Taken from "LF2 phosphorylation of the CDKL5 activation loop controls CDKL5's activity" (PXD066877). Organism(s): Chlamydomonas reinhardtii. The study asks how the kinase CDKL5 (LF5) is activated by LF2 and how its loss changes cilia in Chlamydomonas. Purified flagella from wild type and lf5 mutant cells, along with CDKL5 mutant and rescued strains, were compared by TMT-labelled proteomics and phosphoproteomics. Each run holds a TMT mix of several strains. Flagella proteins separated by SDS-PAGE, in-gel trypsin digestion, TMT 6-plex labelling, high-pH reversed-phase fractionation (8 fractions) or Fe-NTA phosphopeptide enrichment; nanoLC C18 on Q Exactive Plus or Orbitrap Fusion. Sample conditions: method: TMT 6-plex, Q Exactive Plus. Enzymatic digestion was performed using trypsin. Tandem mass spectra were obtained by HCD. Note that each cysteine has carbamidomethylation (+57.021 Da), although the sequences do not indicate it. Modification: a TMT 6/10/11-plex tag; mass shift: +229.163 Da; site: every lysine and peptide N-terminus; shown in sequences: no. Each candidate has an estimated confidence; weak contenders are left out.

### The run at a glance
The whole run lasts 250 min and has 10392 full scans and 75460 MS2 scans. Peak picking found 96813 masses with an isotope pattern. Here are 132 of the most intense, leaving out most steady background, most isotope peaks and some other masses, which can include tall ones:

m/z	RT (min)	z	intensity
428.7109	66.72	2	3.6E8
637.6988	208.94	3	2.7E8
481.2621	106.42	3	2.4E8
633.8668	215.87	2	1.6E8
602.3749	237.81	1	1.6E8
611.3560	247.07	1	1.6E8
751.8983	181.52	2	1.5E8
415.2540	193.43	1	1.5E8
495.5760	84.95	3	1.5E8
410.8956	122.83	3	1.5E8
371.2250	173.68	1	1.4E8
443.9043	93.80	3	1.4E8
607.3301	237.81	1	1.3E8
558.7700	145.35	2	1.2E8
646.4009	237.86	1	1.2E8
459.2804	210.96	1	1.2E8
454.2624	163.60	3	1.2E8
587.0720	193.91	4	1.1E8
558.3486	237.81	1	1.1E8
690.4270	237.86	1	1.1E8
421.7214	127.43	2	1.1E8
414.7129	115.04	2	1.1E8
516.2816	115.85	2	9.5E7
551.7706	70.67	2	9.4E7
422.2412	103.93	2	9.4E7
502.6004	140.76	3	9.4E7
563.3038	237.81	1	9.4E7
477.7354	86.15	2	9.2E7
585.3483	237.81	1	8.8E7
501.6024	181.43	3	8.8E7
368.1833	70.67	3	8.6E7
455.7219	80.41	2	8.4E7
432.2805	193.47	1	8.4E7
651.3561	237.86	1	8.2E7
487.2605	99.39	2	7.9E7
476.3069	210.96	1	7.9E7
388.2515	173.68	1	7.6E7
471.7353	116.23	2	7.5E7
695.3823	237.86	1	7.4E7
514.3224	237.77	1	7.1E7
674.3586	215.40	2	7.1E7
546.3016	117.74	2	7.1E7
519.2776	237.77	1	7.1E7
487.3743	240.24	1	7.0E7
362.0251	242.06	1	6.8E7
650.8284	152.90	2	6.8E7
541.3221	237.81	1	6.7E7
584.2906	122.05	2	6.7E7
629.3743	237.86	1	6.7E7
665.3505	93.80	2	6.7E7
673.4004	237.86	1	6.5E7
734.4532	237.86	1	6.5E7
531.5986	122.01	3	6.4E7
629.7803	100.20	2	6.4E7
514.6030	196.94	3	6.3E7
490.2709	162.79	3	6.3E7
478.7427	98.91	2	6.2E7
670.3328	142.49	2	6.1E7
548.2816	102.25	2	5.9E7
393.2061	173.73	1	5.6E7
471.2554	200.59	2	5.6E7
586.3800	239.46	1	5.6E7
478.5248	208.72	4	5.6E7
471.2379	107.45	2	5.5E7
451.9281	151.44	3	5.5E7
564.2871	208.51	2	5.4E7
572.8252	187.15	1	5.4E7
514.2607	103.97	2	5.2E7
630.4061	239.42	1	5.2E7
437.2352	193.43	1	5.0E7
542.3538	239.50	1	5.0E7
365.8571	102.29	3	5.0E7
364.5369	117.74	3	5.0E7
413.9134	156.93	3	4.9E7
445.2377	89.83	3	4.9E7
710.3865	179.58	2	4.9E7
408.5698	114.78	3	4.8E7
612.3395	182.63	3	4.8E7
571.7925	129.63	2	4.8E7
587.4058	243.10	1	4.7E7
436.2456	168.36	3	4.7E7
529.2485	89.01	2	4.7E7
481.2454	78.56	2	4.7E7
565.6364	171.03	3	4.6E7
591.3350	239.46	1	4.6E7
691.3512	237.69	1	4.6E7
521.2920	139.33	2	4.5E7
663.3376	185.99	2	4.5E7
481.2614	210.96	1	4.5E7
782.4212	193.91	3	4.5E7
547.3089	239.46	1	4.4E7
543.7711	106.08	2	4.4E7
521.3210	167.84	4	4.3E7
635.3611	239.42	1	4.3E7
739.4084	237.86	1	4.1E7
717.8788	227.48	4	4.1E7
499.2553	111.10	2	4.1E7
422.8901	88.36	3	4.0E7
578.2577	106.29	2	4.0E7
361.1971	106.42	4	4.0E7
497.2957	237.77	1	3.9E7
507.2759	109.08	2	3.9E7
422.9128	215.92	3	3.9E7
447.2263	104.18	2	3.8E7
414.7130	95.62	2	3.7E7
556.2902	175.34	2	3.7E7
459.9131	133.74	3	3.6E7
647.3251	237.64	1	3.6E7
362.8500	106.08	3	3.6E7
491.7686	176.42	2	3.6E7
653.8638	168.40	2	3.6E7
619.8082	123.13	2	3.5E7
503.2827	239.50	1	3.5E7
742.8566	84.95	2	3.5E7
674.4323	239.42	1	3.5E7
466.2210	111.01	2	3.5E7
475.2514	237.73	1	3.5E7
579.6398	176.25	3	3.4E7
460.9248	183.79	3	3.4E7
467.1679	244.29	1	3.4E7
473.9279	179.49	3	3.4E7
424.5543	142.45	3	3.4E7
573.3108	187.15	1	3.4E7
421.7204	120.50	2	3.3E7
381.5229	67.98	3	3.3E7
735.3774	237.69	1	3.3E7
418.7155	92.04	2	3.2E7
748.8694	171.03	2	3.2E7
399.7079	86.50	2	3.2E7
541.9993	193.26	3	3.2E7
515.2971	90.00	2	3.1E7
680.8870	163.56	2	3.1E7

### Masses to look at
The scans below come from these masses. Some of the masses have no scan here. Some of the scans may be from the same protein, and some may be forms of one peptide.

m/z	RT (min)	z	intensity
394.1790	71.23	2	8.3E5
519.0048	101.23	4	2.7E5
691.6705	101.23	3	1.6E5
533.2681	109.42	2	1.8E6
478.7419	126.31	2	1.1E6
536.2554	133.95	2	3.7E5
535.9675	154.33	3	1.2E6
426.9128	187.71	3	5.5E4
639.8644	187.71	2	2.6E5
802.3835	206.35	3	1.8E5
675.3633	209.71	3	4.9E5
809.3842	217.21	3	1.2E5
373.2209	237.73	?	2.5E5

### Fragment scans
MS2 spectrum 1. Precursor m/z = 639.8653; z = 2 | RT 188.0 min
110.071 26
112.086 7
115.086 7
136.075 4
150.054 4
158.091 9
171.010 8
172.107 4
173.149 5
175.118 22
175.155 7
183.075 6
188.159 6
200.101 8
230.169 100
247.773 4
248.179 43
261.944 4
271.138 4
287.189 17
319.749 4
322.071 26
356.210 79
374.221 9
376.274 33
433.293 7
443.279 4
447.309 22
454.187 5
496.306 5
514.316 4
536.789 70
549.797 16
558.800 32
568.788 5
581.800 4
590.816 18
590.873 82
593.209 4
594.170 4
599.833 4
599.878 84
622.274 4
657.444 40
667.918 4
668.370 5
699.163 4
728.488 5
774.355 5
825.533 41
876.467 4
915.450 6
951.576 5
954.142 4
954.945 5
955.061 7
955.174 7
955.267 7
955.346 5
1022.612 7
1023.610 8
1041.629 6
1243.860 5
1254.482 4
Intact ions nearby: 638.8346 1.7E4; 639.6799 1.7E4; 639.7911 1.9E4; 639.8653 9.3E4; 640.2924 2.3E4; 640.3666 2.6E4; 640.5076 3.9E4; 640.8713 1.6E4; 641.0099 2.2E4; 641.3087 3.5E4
Leading candidate: GS[Phospho]PAPIAK
P(correct): 99%
From: Ion transport domain-containing protein (CHLRE_16g667350v5, A0A2K3CUI6)
Matched peaks:
  230.169 cleaved tag
  287.189 b1
  356.210 b2-H3PO4
  376.274 y1
  447.309 y2
  454.187 b2
  590.873 parent-H3PO4^2
  622.274 b4
  657.444 y4
  728.488 y5
  825.533 y6

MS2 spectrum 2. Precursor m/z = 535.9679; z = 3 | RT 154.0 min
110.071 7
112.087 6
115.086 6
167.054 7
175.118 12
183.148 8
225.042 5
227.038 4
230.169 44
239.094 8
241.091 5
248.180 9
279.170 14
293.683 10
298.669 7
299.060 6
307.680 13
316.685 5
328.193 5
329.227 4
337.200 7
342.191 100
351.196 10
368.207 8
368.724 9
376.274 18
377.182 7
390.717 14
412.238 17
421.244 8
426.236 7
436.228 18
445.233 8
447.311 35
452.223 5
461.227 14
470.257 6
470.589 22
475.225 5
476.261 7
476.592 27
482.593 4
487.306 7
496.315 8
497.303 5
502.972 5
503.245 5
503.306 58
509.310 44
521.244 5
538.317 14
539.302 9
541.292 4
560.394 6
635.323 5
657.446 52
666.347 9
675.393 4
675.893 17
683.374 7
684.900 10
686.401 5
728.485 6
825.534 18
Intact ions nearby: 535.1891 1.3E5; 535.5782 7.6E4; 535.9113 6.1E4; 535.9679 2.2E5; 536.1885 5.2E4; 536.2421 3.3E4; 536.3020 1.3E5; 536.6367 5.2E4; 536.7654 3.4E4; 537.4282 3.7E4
Against scan 1, the neutral mass is about 327.17 Da heavier. The peaks in common include scan 1's y1, y2, y4, y5 and y6.
Leading candidate: GGGRGS[Phospho]PAPIAK
P(correct): 99%
From: Ion transport domain-containing protein (CHLRE_16g667350v5, A0A2K3CUI6)
Matched peaks:
  112.087 immonium R-NH3
  230.169 cleaved tag
  279.170 b4^2
  307.680 b5^2
  329.227 y4^2
  342.191 b6-H3PO4^2
  376.274 y1
  390.717 b7-H3PO4^2
  426.236 b8-H3PO4^2
  447.311 y2
  475.225 b8^2
  503.306 parent-H3PO4^3
  560.394 y3
  657.446 y4
  683.374 b6-H3PO4
  728.485 y5
  825.534 y6

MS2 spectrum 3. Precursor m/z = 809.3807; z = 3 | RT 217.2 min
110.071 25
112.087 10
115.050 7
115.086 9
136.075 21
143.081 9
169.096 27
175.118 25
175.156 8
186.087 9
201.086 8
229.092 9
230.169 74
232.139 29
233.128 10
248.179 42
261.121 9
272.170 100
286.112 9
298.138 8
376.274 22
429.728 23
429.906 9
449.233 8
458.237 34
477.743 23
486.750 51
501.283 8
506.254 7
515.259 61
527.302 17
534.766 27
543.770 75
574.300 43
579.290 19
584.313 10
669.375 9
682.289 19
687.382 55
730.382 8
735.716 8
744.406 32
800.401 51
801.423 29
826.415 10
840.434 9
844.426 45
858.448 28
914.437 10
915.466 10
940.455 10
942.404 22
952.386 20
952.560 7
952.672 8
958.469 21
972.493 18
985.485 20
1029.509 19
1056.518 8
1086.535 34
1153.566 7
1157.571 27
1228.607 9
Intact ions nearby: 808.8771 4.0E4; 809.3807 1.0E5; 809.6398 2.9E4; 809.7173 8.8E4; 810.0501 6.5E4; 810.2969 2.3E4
Leading candidate: TNEIGGGGGGGAAAANPYAATS[Phospho]PR
P(correct): 85%
Lower-ranked matches: TNEIGGGGGGGAAAANPYAAT[Phospho]SPR, 10%
Localization is not certain.
From: Ion transport domain-containing protein (CHLRE_16g667350v5, A0A2K3CUI6)
Matched peaks (top candidate):
  112.087 immonium R-NH3
  115.050 int(GG)
  115.086 int(AA-CO)
  136.075 immonium Y
  143.081 int(AA)
  175.118 y1
  186.087 int(AN)
  229.092 int(GGGG)
  230.169 cleaved tag
  233.128 int(PY-CO)
  261.121 int(PY)
  272.170 y2
  515.259 y10-H3PO4^2
  574.300 b3
  584.313 y6-H3PO4
  669.375 b4-H2O
  682.289 y6
  687.382 b4
  744.406 b5
  801.423 b6
  840.434 b7-H2O
  844.426 y8-H3PO4
  858.448 b7
  915.466 b8
  942.404 y8
  958.469 y9-H3PO4
  972.493 b9
  1029.509 b10
  1086.535 b11
  1157.571 b12
  1228.607 b13

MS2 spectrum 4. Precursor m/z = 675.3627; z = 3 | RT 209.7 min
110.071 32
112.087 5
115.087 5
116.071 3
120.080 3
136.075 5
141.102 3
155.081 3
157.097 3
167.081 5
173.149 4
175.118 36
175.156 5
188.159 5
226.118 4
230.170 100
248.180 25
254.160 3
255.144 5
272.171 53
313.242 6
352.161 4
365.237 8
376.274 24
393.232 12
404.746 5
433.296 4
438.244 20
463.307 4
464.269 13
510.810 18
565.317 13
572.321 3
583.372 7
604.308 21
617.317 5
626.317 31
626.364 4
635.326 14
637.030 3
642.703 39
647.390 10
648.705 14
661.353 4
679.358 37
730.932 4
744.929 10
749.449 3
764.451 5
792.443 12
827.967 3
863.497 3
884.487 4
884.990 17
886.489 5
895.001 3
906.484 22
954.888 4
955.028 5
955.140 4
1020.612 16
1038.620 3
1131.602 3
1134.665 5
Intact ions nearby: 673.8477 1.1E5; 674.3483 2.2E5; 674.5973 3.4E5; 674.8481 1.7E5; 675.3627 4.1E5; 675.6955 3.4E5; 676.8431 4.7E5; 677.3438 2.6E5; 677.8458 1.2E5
Leading candidate: YATNLNPQKPS[Phospho]PR
P(correct): 99%
From: Ion transport domain-containing protein (CHLRE_16g667350v5, A0A2K3CUI6)
Matched peaks:
  112.087 immonium R-NH3
  136.075 immonium Y
  175.118 y1
  226.118 int(PQ)
  230.170 cleaved tag
  254.160 y2-H2O
  255.144 y2-NH3
  272.171 y2
  365.237 a1
  393.232 b1
  438.244 y4-H3PO4
  464.269 b2
  510.810 y7-H3PO4^2
  565.317 b3
  583.372 int(PQK)
  642.703 parent-H3PO4^3
  661.353 b4-H2O
  679.358 b4
  744.929 b9^2
  764.451 a5
  792.443 b5
  827.967 b11-H3PO4^2
  906.484 b6
  1020.612 y7-H3PO4
  1131.602 b8

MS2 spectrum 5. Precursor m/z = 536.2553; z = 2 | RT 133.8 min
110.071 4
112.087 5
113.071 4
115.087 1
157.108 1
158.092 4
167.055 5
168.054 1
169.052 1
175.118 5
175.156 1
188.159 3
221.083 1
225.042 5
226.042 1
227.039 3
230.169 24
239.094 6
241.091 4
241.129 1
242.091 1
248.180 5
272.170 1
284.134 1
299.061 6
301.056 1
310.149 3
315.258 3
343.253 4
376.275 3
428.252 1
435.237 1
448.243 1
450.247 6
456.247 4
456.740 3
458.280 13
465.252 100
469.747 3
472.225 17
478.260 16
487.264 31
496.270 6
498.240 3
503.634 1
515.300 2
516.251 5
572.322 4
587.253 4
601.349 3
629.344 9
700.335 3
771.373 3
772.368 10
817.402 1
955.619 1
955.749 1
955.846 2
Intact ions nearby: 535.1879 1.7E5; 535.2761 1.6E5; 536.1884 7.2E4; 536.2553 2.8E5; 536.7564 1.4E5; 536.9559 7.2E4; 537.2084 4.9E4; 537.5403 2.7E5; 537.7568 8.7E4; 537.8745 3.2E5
Leading candidate: LDGGGTS[Phospho]R
P(correct): 80%
Lower-ranked matches: LDGGGT[Phospho]SR, 20%
Localization is not certain.
From: Ion transport domain-containing protein (CHLRE_16g667350v5, A0A2K3CUI6)
Matched peaks (top candidate):
  112.087 immonium R-NH3
  157.108 y1-H2O
  158.092 y1-NH3
  175.118 y1
  230.169 cleaved tag
  315.258 a1
  343.253 b1
  458.280 b2
  487.264 parent-H3PO4^2
  515.300 b3
  516.251 y6-H3PO4
  572.322 b4
  601.349 a5
  629.344 b5

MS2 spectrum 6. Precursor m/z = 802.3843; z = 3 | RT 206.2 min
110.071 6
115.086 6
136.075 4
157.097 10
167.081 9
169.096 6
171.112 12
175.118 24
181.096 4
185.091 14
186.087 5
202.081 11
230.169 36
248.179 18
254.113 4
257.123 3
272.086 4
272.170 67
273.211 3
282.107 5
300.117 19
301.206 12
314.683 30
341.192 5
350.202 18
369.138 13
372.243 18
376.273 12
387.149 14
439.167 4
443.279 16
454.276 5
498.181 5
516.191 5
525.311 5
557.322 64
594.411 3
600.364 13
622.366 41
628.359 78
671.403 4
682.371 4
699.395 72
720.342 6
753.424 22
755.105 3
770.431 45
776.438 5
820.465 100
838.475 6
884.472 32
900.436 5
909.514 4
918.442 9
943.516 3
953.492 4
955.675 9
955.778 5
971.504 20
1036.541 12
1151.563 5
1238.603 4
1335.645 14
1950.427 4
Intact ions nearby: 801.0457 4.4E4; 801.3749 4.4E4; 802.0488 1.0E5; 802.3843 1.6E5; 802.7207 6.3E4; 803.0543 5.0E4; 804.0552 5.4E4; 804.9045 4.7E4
Leading candidate: AAANAAANSPSDSEPTPALS[Phospho]PR isolated at M+1
P(correct): 99%
From: Ion transport domain-containing protein (CHLRE_16g667350v5, A0A2K3CUI6)
Matched peaks:
  157.097 int(SP-CO)
  167.081 int(SP-H2O)
  169.096 int(PA)
  175.118 y1
  185.091 int(SP)
  186.087 int(AN)
  202.081 int(NS)
  230.169 cleaved tag
  257.123 int(AAN)
  272.170 y2
  273.211 a1
  282.107 int(PSD-H2O)
  300.117 int(PSD)
  301.206 b1
  341.192 y3-H3PO4
  372.243 b2
  387.149 int(SPSD)
  439.167 y3
  443.279 b3
  454.276 y4-H3PO4
  516.191 int(PSDSE)
  525.311 y5-H3PO4
  557.322 b4
  600.364 a5
  622.366 y6-H3PO4
  628.359 b5
  671.403 a6
  682.371 b6-NH3
  699.395 b6
  720.342 y6
  770.431 b7
  820.465 y8-H3PO4
  884.472 b8
  900.436 y8-H2O
  918.442 y8
  943.516 a9
  953.492 b9-H2O
  971.504 b9
  1036.541 y10-H3PO4
  1151.563 y11-H3PO4
  1238.603 y12-H3PO4
  1335.645 y13-H3PO4

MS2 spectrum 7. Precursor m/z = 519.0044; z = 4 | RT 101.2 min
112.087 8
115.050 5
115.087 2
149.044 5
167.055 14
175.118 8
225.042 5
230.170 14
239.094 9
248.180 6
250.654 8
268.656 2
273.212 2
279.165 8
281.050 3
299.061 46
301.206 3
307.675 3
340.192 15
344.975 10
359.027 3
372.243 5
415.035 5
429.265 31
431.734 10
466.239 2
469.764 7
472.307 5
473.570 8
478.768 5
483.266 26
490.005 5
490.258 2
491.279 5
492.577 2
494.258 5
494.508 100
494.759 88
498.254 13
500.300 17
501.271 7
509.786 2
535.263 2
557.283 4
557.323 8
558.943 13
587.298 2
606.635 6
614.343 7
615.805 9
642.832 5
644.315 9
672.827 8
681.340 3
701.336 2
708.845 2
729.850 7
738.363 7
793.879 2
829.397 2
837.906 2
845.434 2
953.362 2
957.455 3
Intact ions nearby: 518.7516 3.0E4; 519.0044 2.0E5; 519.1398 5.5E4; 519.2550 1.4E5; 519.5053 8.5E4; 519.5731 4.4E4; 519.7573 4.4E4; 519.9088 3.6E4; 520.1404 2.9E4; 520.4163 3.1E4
Leading candidate: AAGAGGGGGGDRPGS[Phospho]RPGGPR
P(correct): 99%
From: Ion transport domain-containing protein (CHLRE_16g667350v5, A0A2K3CUI6)
Matched peaks:
  112.087 immonium R-NH3
  175.118 y1
  230.170 cleaved tag
  273.212 a1
  301.206 b1
  372.243 b2
  429.265 b3
  431.734 y9-H3PO4^2
  466.239 y5-NH3
  472.307 a4
  483.266 y5
  494.508 parent-H3PO4^4
  494.759 parent-H3PO4^4+i
  500.300 b4
  509.786 y10-H3PO4^2
  557.283 b12^2
  557.323 b5
  614.343 b6
  681.340 y15-H3PO4^2
  738.363 y17-H3PO4^2
  837.906 y20-H3PO4^2
  957.455 b11

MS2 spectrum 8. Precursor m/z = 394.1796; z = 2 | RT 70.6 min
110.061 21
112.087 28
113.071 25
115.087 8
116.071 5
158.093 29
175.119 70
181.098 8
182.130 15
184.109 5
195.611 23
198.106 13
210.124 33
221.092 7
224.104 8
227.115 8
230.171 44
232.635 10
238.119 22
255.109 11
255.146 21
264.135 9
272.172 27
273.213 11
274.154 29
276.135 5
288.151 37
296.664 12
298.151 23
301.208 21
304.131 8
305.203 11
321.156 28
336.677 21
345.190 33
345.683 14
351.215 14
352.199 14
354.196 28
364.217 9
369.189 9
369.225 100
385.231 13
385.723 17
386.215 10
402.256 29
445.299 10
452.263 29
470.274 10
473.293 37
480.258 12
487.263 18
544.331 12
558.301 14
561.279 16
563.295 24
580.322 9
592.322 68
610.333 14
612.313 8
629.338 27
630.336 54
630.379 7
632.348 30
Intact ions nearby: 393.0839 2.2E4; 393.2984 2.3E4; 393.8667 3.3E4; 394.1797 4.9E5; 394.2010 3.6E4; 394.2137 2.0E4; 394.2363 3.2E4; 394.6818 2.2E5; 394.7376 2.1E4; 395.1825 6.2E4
Leading candidate: no reliable match

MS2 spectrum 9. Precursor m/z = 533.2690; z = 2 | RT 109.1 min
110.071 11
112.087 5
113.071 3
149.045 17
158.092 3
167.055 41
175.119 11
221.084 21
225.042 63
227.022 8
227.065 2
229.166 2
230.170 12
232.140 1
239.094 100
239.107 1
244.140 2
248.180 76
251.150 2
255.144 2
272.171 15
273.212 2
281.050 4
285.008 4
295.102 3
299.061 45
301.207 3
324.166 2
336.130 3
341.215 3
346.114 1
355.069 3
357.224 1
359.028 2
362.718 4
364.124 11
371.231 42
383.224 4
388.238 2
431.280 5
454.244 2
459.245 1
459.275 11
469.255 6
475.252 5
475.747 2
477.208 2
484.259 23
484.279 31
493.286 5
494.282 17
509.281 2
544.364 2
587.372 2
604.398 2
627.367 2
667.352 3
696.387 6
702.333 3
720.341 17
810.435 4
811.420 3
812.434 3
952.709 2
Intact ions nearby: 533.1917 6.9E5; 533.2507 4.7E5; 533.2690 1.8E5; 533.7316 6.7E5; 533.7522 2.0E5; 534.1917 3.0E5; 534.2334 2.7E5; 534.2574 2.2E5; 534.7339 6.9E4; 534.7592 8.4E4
Leading candidate: ASAPAS[Phospho]PR
P(correct): 90%
From: a variant or close relative of Ion transport domain-containing protein (CHLRE_16g667350v5, A0A2K3CUI6)
Matched peaks:
  112.087 immonium R-NH3
  158.092 y1-NH3
  175.119 y1
  230.170 cleaved tag
  255.144 y2-NH3
  272.171 y2
  273.212 a1
  301.207 b1
  388.238 b2
  431.280 a3
  459.275 b3
  484.279 parent-H3PO4^2
  509.281 y5-H3PO4
  627.367 b5
  667.352 y7-H3PO4
  696.387 b6-H3PO4

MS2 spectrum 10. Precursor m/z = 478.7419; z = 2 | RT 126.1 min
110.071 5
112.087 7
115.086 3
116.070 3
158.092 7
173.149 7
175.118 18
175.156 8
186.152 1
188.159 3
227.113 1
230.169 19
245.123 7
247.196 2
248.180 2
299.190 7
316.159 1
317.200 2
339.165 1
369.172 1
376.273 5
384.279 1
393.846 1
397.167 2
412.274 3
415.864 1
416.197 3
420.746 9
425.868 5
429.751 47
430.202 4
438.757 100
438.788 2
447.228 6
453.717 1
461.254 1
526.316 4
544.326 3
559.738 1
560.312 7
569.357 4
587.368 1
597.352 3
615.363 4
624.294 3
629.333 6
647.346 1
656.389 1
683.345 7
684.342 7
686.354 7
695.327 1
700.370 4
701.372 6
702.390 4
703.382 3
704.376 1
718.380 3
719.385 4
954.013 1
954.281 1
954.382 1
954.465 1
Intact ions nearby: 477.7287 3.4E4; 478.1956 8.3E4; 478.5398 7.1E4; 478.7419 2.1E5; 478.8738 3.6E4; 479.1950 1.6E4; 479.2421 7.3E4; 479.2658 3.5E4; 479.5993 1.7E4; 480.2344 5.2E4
Leading candidate: S[Phospho]IGGASR
P(correct): 99%
From: Ion transport domain-containing protein (CHLRE_16g667350v5, A0A2K3CUI6)
Matched peaks:
  112.087 immonium R-NH3
  158.092 y1-NH3
  175.118 y1
  230.169 cleaved tag
  245.123 y2-NH3
  316.159 y3-NH3
  369.172 a1
  397.167 b1
  412.274 b2-H3PO4
  429.751 parent-H3PO4^2
  430.202 y5-NH3
  447.228 y5
  526.316 b4-H3PO4
  560.312 y6
  597.352 b5-H3PO4
  624.294 b4
  695.327 b5

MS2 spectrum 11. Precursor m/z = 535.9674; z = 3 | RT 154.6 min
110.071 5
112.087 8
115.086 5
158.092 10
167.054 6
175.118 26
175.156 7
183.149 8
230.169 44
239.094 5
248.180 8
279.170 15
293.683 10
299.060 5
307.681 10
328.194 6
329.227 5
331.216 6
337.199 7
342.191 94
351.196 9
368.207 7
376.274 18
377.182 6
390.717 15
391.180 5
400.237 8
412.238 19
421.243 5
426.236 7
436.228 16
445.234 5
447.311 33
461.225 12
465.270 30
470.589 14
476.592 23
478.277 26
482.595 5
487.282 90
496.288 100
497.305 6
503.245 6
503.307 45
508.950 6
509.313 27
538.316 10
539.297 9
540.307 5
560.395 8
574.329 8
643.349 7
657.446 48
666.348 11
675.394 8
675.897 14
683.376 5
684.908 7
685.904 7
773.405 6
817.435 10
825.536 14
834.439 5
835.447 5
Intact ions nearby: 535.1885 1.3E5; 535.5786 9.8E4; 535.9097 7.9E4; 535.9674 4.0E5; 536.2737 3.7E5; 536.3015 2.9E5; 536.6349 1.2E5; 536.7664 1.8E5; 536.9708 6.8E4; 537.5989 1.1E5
Same precursor as scan 2. The peaks in common include scan 2's b4^2, b5^2, y1, y2, y3, y4, y4^2 and y6.
Leading candidate: GGGRGS[Phospho]PAPIAK
P(correct): 99%
From: Ion transport domain-containing protein (CHLRE_16g667350v5, A0A2K3CUI6)
Matched peaks:
  112.087 immonium R-NH3
  230.169 cleaved tag
  279.170 b4^2
  307.681 b5^2
  329.227 y4^2
  342.191 b6-H3PO4^2
  376.274 y1
  390.717 b7-H3PO4^2
  391.180 b6^2
  426.236 b8-H3PO4^2
  447.311 y2
  503.307 parent-H3PO4^3
  540.307 b4-NH3
  560.395 y3
  657.446 y4
  683.376 b6-H3PO4
  825.536 y6

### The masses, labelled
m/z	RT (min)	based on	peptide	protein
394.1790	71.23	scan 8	not assigned	-
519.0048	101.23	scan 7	AAGAGGGGGGDRPGS[Phospho]RPGGPR	Ion transport domain-containing protein (A0A2K3CUI6)
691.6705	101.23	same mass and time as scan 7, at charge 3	AAGAGGGGGGDRPGS[Phospho]RPGGPR	Ion transport domain-containing protein (A0A2K3CUI6)
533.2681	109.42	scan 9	ASAPAS[Phospho]PR	a variant or close relative of Ion transport domain-containing protein (A0A2K3CUI6)
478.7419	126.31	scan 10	S[Phospho]IGGASR	Ion transport domain-containing protein (A0A2K3CUI6)
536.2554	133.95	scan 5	LDGGGTS[Phospho]R (site uncertain)	Ion transport domain-containing protein (A0A2K3CUI6)
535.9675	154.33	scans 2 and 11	GGGRGS[Phospho]PAPIAK	Ion transport domain-containing protein (A0A2K3CUI6)
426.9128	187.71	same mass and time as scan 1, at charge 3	GS[Phospho]PAPIAK	Ion transport domain-containing protein (A0A2K3CUI6)
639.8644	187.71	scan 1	GS[Phospho]PAPIAK	Ion transport domain-containing protein (A0A2K3CUI6)
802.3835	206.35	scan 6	AAANAAANSPSDSEPTPALS[Phospho]PR isolated at M+1	Ion transport domain-containing protein (A0A2K3CUI6)
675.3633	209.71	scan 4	YATNLNPQKPS[Phospho]PR	Ion transport domain-containing protein (A0A2K3CUI6)
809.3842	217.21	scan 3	TNEIGGGGGGGAAAANPYAATS[Phospho]PR (site uncertain)	Ion transport domain-containing protein (A0A2K3CUI6)
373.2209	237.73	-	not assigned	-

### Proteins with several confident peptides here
- Scans 1, 2, 3, 4, 5, 6, 7, 9, 10 and 11: 9 peptides of Ion transport domain-containing protein (CHLRE_16g667350v5, A0A2K3CUI6) or of its close relatives.